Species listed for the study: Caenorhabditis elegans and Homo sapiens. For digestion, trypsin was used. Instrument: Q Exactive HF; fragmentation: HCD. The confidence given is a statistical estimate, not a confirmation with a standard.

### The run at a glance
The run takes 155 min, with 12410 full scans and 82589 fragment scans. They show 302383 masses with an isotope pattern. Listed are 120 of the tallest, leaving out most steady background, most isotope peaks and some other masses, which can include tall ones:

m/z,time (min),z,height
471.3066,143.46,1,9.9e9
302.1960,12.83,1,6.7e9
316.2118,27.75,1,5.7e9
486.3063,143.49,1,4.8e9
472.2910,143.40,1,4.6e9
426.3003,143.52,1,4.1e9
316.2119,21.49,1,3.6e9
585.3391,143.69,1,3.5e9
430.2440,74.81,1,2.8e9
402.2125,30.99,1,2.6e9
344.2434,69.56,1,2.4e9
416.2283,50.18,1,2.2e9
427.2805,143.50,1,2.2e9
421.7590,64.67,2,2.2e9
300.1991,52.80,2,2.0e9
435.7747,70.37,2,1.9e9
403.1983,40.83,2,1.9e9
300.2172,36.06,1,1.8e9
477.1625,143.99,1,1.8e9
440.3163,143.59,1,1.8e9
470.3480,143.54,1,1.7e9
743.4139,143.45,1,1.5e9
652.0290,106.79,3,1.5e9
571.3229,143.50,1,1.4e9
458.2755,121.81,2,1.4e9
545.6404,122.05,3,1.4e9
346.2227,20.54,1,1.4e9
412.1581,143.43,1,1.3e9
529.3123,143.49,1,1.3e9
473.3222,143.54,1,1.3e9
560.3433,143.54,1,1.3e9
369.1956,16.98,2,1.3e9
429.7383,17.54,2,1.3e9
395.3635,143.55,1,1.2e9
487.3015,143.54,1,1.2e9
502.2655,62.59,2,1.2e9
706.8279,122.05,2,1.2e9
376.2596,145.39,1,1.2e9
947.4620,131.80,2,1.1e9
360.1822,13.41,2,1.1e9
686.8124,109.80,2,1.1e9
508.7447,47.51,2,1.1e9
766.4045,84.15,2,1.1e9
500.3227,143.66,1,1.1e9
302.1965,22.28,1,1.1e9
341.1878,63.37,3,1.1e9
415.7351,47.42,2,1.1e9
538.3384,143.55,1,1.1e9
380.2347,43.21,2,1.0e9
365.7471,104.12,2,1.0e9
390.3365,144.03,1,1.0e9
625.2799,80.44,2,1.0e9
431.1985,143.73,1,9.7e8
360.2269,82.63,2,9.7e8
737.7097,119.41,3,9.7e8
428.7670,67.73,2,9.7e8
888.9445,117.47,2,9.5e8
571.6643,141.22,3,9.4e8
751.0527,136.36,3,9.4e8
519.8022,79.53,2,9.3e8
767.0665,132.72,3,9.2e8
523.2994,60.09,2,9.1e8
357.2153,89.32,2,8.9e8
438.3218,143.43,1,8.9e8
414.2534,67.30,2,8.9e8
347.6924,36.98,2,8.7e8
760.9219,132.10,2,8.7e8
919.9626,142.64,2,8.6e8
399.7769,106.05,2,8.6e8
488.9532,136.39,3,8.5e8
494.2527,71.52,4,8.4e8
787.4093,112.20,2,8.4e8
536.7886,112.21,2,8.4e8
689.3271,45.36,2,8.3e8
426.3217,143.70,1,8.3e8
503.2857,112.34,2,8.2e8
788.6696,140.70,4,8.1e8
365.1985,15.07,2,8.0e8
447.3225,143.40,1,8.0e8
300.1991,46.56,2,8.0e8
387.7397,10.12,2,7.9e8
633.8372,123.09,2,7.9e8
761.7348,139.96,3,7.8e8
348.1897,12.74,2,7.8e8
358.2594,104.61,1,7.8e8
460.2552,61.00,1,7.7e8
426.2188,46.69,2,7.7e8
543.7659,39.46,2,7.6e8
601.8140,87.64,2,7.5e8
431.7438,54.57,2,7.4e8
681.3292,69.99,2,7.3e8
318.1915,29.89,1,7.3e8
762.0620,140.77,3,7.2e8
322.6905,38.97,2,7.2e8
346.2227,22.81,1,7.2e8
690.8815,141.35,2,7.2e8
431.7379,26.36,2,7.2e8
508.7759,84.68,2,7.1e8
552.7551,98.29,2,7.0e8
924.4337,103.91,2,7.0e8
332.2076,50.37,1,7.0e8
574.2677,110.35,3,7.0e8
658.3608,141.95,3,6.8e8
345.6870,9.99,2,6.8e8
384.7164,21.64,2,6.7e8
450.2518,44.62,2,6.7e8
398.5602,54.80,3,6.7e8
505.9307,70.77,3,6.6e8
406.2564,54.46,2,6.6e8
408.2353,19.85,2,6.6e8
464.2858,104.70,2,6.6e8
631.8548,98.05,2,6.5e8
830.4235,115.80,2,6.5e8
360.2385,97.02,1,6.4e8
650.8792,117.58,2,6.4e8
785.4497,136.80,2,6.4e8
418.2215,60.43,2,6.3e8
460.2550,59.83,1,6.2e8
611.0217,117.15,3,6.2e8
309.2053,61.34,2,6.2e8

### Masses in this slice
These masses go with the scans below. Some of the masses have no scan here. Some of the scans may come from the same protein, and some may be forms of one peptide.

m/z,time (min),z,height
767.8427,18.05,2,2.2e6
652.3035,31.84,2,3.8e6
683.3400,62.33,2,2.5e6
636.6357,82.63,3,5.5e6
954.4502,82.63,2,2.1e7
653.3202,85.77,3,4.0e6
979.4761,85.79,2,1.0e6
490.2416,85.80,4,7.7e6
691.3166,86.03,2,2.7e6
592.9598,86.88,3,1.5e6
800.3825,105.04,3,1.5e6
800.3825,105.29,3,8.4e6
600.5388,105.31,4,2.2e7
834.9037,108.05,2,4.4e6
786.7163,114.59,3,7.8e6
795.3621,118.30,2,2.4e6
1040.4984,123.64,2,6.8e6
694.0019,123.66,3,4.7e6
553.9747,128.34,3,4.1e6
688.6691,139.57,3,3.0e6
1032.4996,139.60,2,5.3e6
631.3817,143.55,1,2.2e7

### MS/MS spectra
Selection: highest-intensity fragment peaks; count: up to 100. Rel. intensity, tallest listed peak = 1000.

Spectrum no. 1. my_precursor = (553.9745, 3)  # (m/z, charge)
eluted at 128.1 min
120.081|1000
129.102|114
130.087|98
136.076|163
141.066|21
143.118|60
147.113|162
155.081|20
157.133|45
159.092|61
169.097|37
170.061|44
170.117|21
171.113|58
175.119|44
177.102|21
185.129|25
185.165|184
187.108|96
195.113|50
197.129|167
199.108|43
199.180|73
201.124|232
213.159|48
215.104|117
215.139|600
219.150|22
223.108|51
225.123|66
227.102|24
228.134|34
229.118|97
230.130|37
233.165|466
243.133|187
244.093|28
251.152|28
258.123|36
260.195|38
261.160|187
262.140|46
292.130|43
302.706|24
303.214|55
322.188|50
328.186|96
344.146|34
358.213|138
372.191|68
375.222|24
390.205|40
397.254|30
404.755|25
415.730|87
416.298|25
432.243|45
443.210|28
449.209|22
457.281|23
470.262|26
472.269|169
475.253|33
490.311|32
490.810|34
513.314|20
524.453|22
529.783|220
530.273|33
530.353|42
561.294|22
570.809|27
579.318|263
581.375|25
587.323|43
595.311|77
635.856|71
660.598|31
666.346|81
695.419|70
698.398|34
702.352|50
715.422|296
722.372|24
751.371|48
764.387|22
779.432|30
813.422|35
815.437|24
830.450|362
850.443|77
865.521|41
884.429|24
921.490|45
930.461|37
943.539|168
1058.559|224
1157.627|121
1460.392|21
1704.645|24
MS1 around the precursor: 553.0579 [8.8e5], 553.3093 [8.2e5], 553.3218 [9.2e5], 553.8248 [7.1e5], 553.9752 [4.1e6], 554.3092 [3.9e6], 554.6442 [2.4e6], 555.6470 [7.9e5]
Candidates:
#1 ELFIVDIDGQNLRK (confidence 99%)
Marked peaks:
120.08  imm(F)
129.10  y1-H2O
130.09  y1-NH3
147.11  y1
185.17  internal-IV-CO
187.11  internal-VD-CO
201.12  internal-DI-CO
213.16  internal-IV
215.10  internal-VD
215.14  a2
225.12  b2-H2O
228.13  internal-NL
229.12  internal-DI
233.17  internal-LF-CO
243.13  b2
261.16  internal-LF
303.21  y2
328.19  internal-IVD
344.15  internal-DID
358.21  y6++
372.19  b3-H2O
390.21  b3
415.73  y7++
416.30  y3
472.27  y8++
475.25  internal-FIVD
513.31  y4-NH3
529.78  y9++
570.81  y10-NH3++
579.32  y10++
635.86  y11++
698.40  y6-NH3
715.42  y6
813.42  y7-NH3
943.54  y8
1058.56  y9
1157.63  y10

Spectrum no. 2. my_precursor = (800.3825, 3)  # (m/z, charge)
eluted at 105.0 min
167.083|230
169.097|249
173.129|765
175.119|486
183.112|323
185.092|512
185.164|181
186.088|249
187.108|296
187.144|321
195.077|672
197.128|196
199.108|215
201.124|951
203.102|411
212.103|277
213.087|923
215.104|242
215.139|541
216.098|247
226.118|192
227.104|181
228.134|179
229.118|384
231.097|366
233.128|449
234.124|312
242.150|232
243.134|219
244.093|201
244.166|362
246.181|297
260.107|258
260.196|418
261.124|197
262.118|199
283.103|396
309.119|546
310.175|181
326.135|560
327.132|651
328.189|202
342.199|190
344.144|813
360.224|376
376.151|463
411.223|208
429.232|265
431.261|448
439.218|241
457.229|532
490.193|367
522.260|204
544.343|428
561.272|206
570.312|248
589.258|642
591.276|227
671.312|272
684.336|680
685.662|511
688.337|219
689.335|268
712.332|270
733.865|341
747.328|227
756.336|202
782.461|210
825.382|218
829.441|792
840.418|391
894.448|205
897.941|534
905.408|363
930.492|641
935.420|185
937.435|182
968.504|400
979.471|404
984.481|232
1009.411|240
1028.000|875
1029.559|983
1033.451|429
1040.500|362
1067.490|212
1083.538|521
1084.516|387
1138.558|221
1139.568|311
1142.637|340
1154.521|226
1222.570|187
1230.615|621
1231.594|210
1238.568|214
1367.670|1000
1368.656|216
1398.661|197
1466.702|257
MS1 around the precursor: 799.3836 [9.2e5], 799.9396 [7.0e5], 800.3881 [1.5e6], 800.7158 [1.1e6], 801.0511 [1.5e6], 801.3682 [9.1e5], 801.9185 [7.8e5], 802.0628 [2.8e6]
Candidates:
#1 ETNPYDNVVHFDGETHLANVK (confidence 99%)
Marked peaks:
203.10  a2
213.09  b2-H2O
231.10  b2
246.18  y2
327.13  b3-H2O
360.22  y3
376.15  internal-PYD
431.26  y4
490.19  internal-NPYD
544.34  y5
589.26  internal-PYDNV
684.34  y12++
733.87  y13++
840.42  y15++
897.94  y16++
968.50  y9
979.47  y17++
1028.00  y18++
1083.54  y10
1230.62  y11
1367.67  y12

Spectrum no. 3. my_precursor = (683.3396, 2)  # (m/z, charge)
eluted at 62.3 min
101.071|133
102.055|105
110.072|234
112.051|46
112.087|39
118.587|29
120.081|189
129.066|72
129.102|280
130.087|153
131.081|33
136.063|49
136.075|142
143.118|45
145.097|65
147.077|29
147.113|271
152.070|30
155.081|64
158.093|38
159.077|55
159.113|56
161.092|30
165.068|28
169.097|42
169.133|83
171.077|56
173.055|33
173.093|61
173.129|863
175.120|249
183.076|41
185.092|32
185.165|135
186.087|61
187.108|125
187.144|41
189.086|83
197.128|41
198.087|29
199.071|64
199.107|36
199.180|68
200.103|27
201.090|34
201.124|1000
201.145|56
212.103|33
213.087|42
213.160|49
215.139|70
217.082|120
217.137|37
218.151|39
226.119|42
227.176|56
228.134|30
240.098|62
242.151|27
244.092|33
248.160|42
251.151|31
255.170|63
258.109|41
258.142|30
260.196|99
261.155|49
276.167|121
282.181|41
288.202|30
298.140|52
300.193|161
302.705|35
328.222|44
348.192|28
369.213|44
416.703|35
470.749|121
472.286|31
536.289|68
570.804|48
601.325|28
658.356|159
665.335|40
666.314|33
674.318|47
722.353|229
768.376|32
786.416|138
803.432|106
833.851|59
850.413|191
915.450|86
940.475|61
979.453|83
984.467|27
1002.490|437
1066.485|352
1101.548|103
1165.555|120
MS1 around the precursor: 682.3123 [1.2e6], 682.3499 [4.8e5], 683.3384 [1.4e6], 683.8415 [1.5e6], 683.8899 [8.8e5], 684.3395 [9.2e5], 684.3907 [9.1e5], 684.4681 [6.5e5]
Candidates:
#1 SLVSEQGEM[Oxidation]ITR (confidence 99%)
Marked peaks:
101.07  imm(Q)
102.06  imm(E)
112.09  imm(R-NH3)
158.09  y1-NH3
173.13  a2
175.12  y1
201.12  b2
276.17  y2
282.18  b3-H2O
300.19  b3
369.21  b4-H2O
416.70  y7-H2O++
472.29  y4-CH4SO
536.29  y4
658.36  y6-CH4SO
665.34  y5
722.35  y6
786.42  y7-CH4SO
850.41  y7
915.45  y8-CH4SO
979.45  y8
1002.49  y9-CH4SO
1066.49  y9
1165.56  y10

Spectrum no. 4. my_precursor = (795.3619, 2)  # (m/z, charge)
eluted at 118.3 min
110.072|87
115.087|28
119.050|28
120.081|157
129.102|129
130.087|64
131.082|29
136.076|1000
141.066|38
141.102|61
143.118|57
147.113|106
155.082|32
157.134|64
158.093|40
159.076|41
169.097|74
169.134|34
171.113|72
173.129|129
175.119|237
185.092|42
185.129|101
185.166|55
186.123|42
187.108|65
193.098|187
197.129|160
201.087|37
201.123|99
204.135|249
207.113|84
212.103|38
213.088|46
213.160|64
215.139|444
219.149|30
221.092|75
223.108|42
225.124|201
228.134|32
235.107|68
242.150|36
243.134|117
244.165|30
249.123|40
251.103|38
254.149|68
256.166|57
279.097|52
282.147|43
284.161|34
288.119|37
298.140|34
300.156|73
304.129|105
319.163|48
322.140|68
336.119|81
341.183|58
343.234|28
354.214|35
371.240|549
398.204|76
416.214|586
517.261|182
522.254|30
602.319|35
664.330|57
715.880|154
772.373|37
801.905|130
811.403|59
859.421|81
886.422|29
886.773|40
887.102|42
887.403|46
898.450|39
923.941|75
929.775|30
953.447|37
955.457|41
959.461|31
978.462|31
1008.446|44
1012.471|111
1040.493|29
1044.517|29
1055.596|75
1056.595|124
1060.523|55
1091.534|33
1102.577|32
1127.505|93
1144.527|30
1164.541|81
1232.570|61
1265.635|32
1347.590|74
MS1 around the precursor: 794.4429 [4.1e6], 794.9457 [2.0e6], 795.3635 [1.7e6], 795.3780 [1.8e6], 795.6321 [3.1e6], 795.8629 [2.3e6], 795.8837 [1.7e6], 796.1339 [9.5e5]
Candidates:
#1 ELGYDGGSFFTPDGK (confidence 99%)
Marked peaks:
120.08  imm(F)
129.10  y1-H2O
130.09  y1-NH3
136.08  imm(Y)
143.12  internal-LG-CO
147.11  y1
171.11  internal-LG
185.09  internal-PD-CO
186.12  y2-H2O
187.11  y2-NH3
193.10  internal-GY-CO
204.14  y2
207.11  internal-SF-CO
213.09  internal-PD
215.14  a2
221.09  internal-GY
225.12  b2-H2O
235.11  internal-SF
243.13  b2
249.12  internal-FT
251.10  internal-YD-CO
279.10  internal-YD
282.15  b3-H2O
300.16  b3
319.16  y3
336.12  internal-GYD
398.20  y4-H2O
416.21  y4
517.26  y5
664.33  y6
811.40  y7
955.46  y9
1012.47  y10
1127.51  y11
1347.59  y13

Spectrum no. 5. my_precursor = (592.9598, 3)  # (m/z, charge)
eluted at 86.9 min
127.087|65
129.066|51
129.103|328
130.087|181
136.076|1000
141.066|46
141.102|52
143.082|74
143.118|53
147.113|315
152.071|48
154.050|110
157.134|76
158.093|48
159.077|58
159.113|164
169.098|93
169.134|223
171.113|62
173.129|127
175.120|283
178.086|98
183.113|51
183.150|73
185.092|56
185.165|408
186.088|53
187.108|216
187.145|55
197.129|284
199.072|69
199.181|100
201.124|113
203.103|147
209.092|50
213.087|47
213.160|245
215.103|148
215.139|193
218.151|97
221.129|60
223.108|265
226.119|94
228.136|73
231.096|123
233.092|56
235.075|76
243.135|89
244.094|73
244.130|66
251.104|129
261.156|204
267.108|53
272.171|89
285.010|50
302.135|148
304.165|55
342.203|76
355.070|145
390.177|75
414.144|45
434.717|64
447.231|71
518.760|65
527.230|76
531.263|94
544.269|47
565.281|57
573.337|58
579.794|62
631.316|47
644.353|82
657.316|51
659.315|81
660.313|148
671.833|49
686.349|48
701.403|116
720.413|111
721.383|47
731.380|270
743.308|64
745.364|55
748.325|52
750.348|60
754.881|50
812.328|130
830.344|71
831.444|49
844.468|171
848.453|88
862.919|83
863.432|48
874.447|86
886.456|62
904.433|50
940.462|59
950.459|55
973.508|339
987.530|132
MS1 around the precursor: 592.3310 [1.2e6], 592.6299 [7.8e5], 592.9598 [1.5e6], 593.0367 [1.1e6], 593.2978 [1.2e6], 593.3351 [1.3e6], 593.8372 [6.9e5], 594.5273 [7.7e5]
Candidates:
#1 HEM[Oxidation]LSESVQFNQLAK (confidence 90%)
Marked peaks:
129.10  y1-H2O
130.09  y1-NH3
147.11  y1
201.12  y2-NH3
218.15  y2
267.11  b2
414.14  b3
527.23  b4
573.34  y5
720.41  y6
743.31  b6
812.33  b7-H2O
830.34  b7
831.44  y7-NH3
848.45  y7

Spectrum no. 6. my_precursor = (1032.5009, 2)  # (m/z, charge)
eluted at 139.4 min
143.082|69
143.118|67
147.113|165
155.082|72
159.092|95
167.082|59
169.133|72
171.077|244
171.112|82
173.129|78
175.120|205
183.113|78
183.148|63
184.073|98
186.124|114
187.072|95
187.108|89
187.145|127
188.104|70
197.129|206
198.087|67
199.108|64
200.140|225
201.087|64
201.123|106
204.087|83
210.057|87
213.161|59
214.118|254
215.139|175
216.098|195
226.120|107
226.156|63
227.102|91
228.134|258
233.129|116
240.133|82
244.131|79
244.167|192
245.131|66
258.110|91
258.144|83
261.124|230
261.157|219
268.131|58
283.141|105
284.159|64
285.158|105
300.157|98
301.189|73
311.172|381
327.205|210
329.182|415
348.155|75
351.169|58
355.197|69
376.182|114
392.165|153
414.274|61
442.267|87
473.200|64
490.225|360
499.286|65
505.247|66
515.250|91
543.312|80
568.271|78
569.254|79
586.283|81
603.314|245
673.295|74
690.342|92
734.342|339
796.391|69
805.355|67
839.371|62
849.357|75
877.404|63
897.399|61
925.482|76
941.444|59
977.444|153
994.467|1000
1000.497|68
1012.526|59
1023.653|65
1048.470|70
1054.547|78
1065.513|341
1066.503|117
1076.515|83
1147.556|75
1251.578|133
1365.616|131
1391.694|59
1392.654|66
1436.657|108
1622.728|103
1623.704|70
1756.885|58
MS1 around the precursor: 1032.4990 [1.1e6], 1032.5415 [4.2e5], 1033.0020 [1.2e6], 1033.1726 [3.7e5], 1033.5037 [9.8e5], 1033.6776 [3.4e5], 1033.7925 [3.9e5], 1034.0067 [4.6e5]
Candidates:
#1 ITNLGEANWAPYMLNDNK (confidence 99%)
Marked peaks:
143.12  internal-LG-CO
147.11  y1
159.09  imm(W)
171.11  internal-LG
187.07  internal-GE
187.15  a2
188.10  internal-TN-CO
197.13  b2-H2O
198.09  internal-TN-H2O
200.14  internal-NL-CO
201.09  internal-EA
215.14  b2
216.10  internal-TN
228.13  internal-NL
233.13  internal-PY-CO
244.13  y2-NH3
245.13  internal-ML
258.11  internal-GEA
261.12  internal-PY
261.16  y2
285.16  internal-NLG
300.16  internal-LGE
301.19  a3
311.17  b3-H2O
329.18  b3
376.18  y3
392.17  internal-PYM
414.27  a4
442.27  b4
473.20  y4-NH3
490.23  y4
499.29  b5
505.25  internal-PYML
586.28  y5-NH3
603.31  y5
734.34  y6
796.39  b8-NH3
897.40  y7
977.44  y8-NH3
994.47  y8
1048.47  y9-NH3
1065.51  y9
1251.58  y10
1365.62  y11
1436.66  y12
1622.73  y14

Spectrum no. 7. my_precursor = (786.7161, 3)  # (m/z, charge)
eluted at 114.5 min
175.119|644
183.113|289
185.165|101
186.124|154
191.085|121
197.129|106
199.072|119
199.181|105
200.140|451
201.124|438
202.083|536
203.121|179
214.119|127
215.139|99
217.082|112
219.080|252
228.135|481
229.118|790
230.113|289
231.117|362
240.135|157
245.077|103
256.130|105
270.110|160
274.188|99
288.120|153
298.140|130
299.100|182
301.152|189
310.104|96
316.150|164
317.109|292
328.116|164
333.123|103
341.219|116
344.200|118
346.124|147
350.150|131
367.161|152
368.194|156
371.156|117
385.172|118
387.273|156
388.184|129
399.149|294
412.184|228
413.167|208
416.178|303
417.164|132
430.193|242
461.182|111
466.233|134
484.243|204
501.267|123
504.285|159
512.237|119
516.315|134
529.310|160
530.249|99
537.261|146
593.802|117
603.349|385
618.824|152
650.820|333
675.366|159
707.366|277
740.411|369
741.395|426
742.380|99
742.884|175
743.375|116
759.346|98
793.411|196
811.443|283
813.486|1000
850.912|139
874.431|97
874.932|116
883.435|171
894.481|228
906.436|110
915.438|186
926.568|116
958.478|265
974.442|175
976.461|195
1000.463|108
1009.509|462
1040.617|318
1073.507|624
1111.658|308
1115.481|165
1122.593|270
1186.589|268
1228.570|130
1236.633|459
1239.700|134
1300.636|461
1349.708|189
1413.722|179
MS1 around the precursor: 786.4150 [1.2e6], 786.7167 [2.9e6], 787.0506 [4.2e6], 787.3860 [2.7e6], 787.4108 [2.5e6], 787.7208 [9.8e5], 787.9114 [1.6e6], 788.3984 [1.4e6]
Candidates:
#1 IDSNVEDTALNIDM[Oxidation]AHSELVR (confidence 99%)
Marked peaks:
175.12  y1
201.12  a2
229.12  b2
270.11  internal-DTA-H2O
274.19  y2
288.12  internal-DTA
298.14  b3-H2O
299.10  internal-DSN-H2O
301.15  internal-SNV
316.15  b3
317.11  internal-DSN
328.12  internal-EDT-H2O
341.22  internal-LNI
346.12  internal-EDT
387.27  y3
412.18  b4-H2O
413.17  b4-NH3
416.18  internal-DSNV
417.16  internal-EDTA
430.19  b4
512.24  b5-NH3
516.32  y4
537.26  y9++
593.80  y10++
603.35  y5
618.82  y11-CH4SO++
650.82  y11++
675.37  y12-CH4SO++
707.37  y12++
740.41  y6
742.88  y13++
793.41  y14++
811.44  y7
850.91  y15++
894.48  y8-CH4SO
906.44  y16-H2O++
915.44  y16++
958.48  y8
1009.51  y9-CH4SO
1073.51  y9
1122.59  y10-CH4SO
1186.59  y10
1236.63  y11-CH4SO
1300.64  y11
1413.72  y12

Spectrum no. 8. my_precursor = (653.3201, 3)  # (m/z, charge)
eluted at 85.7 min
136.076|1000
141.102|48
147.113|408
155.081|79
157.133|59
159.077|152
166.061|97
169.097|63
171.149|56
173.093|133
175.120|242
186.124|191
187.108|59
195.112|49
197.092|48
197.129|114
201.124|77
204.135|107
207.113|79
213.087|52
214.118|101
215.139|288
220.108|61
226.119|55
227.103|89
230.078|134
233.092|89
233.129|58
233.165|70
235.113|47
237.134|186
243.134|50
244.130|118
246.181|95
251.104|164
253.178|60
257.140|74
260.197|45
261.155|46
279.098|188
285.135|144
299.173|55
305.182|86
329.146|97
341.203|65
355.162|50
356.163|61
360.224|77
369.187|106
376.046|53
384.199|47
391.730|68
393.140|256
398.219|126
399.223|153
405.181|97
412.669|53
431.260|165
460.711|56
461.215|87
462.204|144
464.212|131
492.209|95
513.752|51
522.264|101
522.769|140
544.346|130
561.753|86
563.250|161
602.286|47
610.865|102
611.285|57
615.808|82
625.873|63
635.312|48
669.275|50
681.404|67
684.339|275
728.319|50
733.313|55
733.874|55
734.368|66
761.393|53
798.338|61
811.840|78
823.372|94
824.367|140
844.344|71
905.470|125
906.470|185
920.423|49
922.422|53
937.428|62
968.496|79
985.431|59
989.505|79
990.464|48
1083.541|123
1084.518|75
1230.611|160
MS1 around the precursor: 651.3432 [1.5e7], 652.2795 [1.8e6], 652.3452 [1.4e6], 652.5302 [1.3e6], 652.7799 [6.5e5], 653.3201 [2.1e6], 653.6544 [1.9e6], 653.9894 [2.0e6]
Against scan 2, this peptide measures about 441.19 Da lighter. Shared peaks include scan 2's y2, y3, y4, y5, y10, y11, y12++ and y13++.
Candidates:
#1 YDNVVHFDGETHLANVK (confidence 99%)
Marked peaks:
136.08  imm(Y)
147.11  y1
246.18  y2
251.10  a2
279.10  b2
299.17  internal-LAN
329.15  internal-DNV
341.20  y6++
356.16  b6-NH3++
360.22  y3
391.73  y7++
393.14  b3
431.26  y4
464.21  a4
492.21  b4
544.35  y5
615.81  y11++
681.40  y6
684.34  y12++
733.87  y13++
1083.54  y10
1230.61  y11

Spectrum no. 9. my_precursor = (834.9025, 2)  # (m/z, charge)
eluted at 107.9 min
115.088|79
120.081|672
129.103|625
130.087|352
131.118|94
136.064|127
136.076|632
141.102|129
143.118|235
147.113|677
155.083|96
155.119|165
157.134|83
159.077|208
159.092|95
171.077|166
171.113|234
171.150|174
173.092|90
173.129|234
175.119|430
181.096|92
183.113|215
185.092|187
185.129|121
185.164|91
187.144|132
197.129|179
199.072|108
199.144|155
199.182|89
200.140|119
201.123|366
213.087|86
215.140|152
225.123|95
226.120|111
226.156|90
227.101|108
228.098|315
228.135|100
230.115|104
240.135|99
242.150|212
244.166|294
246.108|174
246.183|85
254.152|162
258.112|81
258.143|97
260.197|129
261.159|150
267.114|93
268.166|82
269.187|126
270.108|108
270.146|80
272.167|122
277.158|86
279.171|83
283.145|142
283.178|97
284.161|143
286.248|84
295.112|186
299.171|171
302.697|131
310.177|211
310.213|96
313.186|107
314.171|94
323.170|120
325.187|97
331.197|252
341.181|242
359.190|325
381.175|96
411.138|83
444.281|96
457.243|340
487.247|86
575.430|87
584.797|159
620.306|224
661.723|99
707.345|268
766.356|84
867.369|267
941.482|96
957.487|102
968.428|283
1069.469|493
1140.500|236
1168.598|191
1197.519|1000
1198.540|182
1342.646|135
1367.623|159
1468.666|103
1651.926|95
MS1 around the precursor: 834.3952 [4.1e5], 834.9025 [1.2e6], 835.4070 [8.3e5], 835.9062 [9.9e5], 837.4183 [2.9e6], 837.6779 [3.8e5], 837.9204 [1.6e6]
Candidates:
#1 ISTGLGATTC[Carbamidomethyl]SYFYK (confidence 99%)
Marked peaks:
120.08  imm(F)
129.10  y1-H2O
130.09  y1-NH3
136.08  imm(Y)
143.12  internal-GL-CO
147.11  y1
155.08  internal-AT-H2O
159.08  internal-TG
171.11  internal-GL
173.09  internal-AT
173.13  a2
183.11  b2-H2O
201.12  b2
228.10  internal-STG-H2O
228.14  internal-GLG
230.12  internal-GAT
242.15  internal-LGA
246.11  internal-STG
284.16  b3-H2O
299.17  internal-GLGA
310.18  y2
331.20  a4
341.18  b4-H2O
359.19  b4
457.24  y3
620.31  y4
707.35  y5
867.37  y6
968.43  y7
1069.47  y8
1140.50  y9
1197.52  y10
1367.62  y12
1468.67  y13

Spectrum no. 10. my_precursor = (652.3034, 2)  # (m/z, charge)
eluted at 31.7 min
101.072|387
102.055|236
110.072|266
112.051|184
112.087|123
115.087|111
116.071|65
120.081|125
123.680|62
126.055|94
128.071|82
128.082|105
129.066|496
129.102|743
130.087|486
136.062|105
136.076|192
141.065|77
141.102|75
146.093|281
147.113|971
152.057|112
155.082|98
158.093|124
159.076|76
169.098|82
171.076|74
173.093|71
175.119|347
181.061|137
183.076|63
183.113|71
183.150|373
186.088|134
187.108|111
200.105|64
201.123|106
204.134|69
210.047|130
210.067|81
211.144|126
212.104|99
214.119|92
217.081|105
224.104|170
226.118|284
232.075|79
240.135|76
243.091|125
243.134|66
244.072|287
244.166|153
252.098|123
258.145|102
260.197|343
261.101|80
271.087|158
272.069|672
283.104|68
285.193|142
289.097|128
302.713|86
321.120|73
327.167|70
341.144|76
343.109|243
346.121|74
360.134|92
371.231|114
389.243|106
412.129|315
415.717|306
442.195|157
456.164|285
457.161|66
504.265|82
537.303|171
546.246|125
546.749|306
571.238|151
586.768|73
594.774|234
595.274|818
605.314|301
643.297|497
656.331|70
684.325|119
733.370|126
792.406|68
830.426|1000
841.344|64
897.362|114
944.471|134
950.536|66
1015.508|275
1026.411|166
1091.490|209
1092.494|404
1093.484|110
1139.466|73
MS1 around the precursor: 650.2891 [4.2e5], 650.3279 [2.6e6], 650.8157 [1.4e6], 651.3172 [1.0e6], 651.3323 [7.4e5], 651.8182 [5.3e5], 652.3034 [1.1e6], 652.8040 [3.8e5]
Candidates:
#1 QC[Carbamidomethyl]ANPQTDELK (confidence 99%)
Marked peaks:
101.07  a1
102.06  imm(E)
129.10  y1-H2O
130.09  y1-NH3
147.11  y1
260.20  y2
261.10  a2
271.09  b2-H2O
272.07  b2-NH3
289.10  b2
327.17  internal-PQT
343.11  b3-NH3
346.12  internal-C[Carbamidomethyl]AN
360.13  b3
371.23  y3-H2O
389.24  y3
415.72  y7++
442.20  internal-PQTD
456.16  b4-H2O
504.27  y4
571.24  internal-PQTDE
605.31  y5
643.30  parent-H2O++
684.33  internal-PQTDEL
733.37  y6
830.43  y7
897.36  b8-H2O
944.47  y8
1015.51  y9

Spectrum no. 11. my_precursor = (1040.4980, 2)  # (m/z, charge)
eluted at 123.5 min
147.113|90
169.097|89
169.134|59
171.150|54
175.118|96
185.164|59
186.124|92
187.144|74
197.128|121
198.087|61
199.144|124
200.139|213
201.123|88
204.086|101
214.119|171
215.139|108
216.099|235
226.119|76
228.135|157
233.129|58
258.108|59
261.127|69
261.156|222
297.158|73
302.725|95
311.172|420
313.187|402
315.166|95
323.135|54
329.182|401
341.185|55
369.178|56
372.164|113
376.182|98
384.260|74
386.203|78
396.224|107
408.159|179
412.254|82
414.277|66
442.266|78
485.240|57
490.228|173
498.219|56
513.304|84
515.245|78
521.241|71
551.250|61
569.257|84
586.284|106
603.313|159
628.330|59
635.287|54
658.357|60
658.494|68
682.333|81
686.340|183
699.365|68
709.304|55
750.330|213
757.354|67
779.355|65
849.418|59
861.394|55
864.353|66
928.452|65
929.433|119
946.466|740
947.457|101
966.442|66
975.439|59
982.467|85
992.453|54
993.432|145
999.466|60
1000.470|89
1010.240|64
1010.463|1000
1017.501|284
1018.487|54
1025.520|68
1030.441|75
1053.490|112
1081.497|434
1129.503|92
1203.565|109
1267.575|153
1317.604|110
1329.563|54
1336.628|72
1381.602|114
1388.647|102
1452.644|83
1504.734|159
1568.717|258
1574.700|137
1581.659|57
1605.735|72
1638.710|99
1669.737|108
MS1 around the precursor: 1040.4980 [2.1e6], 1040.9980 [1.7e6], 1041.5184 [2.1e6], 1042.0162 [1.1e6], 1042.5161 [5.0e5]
Relative to scan 6, the neutral mass is about 15.99 Da heavier. Shared peaks include scan 6's b2, b3, b4, y1, y2, y3, y4 and y5. Shifted by that mass: scan 6's y8 to 1010.46, y9 to 1081.50, y10 to 1267.58, y12 to 1452.64, y14 to 1638.71.
Candidates:
#1 ITNLGEANWAPYM[Oxidation]LNDNK (confidence 99%)
Marked peaks:
147.11  y1
187.14  a2
197.13  b2-H2O
215.14  b2
258.11  internal-GEA
261.16  y2
311.17  b3-H2O
329.18  b3
372.16  internal-ANW
376.18  y3
386.20  internal-TNLG
408.16  internal-PYM[Oxidation]
442.27  b4
490.23  y4
521.24  internal-PYM[Oxidation]L
586.28  y5-NH3
603.31  y5
628.33  b6
635.29  internal-PYM[Oxidation]LN
682.33  b7-NH3
699.37  b7
946.47  y8-CH4SO
975.44  y17-NH3++
982.47  b9-NH3
992.45  y8-H2O
993.43  y8-NH3
1010.46  y8
1017.50  y9-CH4SO
1053.49  b10-NH3
1081.50  y9
1267.58  y10
1452.64  y12
1638.71  y14
Another precursor seems to contribute: VVNVTPAAAEVSLM[Oxidation]EYDEK (2+), giving b2 199.14, b3 313.19, b4 412.25, b5 513.30, y8 1030.44, y9 1129.50, y14 1568.72

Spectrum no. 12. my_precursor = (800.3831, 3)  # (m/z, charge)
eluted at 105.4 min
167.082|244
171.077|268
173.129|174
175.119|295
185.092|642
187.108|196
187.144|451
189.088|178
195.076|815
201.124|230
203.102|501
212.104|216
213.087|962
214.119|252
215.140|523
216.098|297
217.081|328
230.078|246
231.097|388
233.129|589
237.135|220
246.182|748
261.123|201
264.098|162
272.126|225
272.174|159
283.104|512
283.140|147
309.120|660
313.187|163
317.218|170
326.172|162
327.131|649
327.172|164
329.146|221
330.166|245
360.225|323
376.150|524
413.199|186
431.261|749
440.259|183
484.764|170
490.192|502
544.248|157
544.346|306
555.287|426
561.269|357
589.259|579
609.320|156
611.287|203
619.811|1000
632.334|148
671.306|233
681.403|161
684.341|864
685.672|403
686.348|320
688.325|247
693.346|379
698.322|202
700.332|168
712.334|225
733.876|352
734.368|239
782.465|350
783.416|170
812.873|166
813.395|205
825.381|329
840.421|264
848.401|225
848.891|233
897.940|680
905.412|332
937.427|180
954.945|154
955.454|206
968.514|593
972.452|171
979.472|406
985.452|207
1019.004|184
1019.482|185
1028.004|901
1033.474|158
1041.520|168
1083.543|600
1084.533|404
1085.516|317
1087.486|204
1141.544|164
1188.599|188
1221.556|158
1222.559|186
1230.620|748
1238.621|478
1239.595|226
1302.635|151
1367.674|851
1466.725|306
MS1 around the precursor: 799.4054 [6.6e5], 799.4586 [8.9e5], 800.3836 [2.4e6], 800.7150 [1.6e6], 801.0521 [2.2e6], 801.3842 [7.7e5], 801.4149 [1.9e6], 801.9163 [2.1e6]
The same precursor as scan 2 and at about the same time. The peaks in common include that scan's y11, y12, y12++, y13++, y15++, y16++, y17++ and y18++.
Candidates:
#1 ETNPYDNVVHFDGETHLANVK (confidence 99%)
Marked peaks:
203.10  a2
213.09  b2-H2O
231.10  b2
246.18  y2
313.19  internal-NVV
327.13  b3-H2O
329.15  internal-DNV
360.23  y3
376.15  internal-PYD
431.26  y4
484.76  y9++
490.19  internal-NPYD
544.35  y5
589.26  internal-PYDNV
681.40  y6
684.34  y12++
685.67  y18+++
733.88  y13++
782.47  y7
783.42  y14++
840.42  y15++
897.94  y16++
968.51  y9
979.47  y17++
1019.00  y18-H2O++
1019.48  y18-NH3++
1028.00  y18++
1083.54  y10
1230.62  y11
1367.67  y12
1466.73  y13

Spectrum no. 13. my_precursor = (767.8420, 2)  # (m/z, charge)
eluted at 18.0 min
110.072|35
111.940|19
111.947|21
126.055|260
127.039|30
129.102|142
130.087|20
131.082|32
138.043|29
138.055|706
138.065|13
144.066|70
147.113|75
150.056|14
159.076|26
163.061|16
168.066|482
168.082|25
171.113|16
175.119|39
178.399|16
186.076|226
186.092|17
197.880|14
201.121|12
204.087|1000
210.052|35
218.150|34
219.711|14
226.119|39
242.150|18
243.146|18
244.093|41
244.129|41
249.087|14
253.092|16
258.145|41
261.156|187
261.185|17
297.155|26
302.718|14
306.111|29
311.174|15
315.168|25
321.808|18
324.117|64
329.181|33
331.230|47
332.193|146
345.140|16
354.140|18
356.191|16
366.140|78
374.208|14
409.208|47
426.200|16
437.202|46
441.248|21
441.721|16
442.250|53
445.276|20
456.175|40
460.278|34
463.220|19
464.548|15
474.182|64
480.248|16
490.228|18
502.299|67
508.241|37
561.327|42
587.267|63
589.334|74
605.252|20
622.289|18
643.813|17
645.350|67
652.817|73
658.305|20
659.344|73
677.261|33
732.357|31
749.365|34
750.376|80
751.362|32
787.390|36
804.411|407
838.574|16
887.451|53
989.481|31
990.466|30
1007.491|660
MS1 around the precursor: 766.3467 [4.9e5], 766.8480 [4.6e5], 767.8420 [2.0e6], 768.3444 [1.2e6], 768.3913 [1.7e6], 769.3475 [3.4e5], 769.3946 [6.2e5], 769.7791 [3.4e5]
Candidates:
#1 N[Glycan:HexNAc2Hex2]ETEIAK (confidence 90%)
Marked peaks:
129.10  y1-H2O
130.09  y1-NH3
138.06  ox HexNAc fragment
144.07  ox HexNAc fragment
147.11  y1
168.07  ox HexNAc-2H2O
186.08  ox HexNAc-H2O
201.12  y2-NH3
204.09  ox HexNAc
218.15  y2
244.09  b2
331.23  y3
345.14  b3
366.14  ox HexHexNAc
456.18  b4-H2O
460.28  y4
474.18  b4
561.33  y5
587.27  b5
658.31  b6
804.41  Y0
1007.49  Y1

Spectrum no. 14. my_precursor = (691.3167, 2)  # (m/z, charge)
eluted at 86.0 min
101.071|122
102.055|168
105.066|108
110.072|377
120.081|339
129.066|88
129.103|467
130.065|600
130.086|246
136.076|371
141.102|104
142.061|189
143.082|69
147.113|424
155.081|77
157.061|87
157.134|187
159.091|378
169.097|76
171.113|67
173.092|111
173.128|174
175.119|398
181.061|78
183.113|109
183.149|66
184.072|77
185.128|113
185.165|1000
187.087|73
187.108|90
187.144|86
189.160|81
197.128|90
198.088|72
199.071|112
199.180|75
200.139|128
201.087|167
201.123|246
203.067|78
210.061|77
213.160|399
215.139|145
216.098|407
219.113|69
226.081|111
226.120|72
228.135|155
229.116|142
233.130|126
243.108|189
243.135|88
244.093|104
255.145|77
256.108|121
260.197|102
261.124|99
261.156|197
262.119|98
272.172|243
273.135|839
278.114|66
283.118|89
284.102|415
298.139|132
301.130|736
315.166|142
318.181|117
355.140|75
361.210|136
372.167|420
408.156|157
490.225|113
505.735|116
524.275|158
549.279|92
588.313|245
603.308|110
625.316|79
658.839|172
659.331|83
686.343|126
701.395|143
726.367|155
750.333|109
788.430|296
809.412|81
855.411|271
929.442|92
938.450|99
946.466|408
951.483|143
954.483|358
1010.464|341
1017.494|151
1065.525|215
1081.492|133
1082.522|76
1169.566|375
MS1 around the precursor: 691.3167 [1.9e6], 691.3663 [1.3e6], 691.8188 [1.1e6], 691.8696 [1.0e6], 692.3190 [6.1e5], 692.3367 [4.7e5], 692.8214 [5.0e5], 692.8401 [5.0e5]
Compared with scan 11, this peptide measures about 698.36 Da lighter. Recurring here: that scan's y1, y2, y4, y5, y8 and y9.
Candidates:
#1 NWAPYM[Oxidation]LNDNK (confidence 98%)
Marked peaks:
129.10  y1-H2O
130.09  y1-NH3
136.08  imm(Y)
147.11  y1
159.09  imm(W)
261.16  y2
273.14  a2
283.12  b2-H2O
284.10  b2-NH3
301.13  b2
355.14  b3-NH3
372.17  b3
408.16  internal-PYM[Oxidation]
490.23  y4
505.74  y8++
603.31  y5
686.34  y6-CH4SO
946.47  y8-CH4SO
1010.46  y8
1017.49  y9-CH4SO
1081.49  y9

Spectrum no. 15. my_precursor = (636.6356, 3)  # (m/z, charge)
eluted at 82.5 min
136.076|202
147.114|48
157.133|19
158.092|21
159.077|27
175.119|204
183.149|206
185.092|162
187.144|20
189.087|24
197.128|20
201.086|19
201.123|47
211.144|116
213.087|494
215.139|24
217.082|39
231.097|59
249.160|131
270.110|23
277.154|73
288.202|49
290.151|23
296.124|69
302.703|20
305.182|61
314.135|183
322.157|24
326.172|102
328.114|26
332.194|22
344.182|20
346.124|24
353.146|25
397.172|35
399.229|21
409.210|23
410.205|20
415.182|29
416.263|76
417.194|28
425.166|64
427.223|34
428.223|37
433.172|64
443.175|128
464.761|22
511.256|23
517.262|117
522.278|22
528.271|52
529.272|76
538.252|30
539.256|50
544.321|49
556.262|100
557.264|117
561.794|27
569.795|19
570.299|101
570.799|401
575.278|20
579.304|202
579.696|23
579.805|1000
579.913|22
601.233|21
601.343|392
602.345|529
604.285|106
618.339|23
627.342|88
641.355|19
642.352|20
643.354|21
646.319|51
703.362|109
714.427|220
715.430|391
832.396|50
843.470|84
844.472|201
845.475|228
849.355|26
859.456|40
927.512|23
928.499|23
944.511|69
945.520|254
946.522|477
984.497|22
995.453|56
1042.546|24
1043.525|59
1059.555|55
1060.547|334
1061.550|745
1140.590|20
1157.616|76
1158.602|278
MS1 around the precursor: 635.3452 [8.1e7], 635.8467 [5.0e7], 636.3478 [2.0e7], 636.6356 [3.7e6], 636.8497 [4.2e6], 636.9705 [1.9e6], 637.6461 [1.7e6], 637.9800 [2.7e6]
Candidates:
#1 LTDSPGYDAEGVVSPDGTK (confidence 90%)
Marked peaks:
136.08  imm(Y)
147.11  y1
187.14  a2
197.13  b2-H2O
215.14  b2
305.18  y3
417.19  b4
517.26  y5
604.29  y6
703.36  y7
849.36  b8
859.46  y9
Another precursor seems to contribute: LPDTELGQQIR (2+), giving y1 175.12, b2 211.14, y2 288.20, b3 326.17, y3 416.26, y4 544.32, b5 556.26, y5 601.34, y6 714.43, y7 843.47, y8 944.51

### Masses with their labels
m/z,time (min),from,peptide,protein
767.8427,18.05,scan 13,N[Glycan:HexNAc2Hex2]ETEIAK,tag-10
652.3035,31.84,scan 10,QC[Carbamidomethyl]ANPQTDELK,tag-10
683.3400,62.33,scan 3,SLVSEQGEM[Oxidation]ITR,syx-5
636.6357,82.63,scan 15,LTDSPGYDAEGVVSPDGTK,tag-10
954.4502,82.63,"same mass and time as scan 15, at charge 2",LTDSPGYDAEGVVSPDGTK,tag-10
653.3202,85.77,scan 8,YDNVVHFDGETHLANVK,tag-10
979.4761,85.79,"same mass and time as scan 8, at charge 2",YDNVVHFDGETHLANVK,tag-10
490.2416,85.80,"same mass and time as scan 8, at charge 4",YDNVVHFDGETHLANVK,tag-10
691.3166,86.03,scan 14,NWAPYM[Oxidation]LNDNK,tag-10
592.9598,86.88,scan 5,HEM[Oxidation]LSESVQFNQLAK,syx-5
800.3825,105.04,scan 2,ETNPYDNVVHFDGETHLANVK,tag-10
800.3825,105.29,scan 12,ETNPYDNVVHFDGETHLANVK,tag-10
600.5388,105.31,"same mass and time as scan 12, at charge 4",ETNPYDNVVHFDGETHLANVK,tag-10
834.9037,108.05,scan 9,ISTGLGATTC[Carbamidomethyl]SYFYK,tag-10
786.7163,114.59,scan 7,IDSNVEDTALNIDM[Oxidation]AHSELVR,syx-5
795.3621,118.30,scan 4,ELGYDGGSFFTPDGK,tag-10
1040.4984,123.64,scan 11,ITNLGEANWAPYM[Oxidation]LNDNK,tag-10
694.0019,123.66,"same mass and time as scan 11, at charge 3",ITNLGEANWAPYM[Oxidation]LNDNK,tag-10
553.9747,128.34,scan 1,ELFIVDIDGQNLRK,tag-10
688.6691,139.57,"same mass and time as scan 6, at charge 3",ITNLGEANWAPYMLNDNK,tag-10
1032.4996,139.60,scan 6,ITNLGEANWAPYMLNDNK,tag-10
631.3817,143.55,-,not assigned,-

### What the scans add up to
- Scans 1, 2, 4, 6, 8, 9, 10, 11, 12, 13, 14 and 15: 10 peptides of Protein TolB (tag-10, G5EG67). These scans cover residues 54-74, 125-139, 171-181, 211-229, 258-272, 283-289 and 305-336 of its 473 residues.
- Scans 3, 5 and 7: 3 peptides of Putative syntaxin-5 (syx-5, Q20797). These scans cover residues 138-152 and 350-382 of its 413 residues.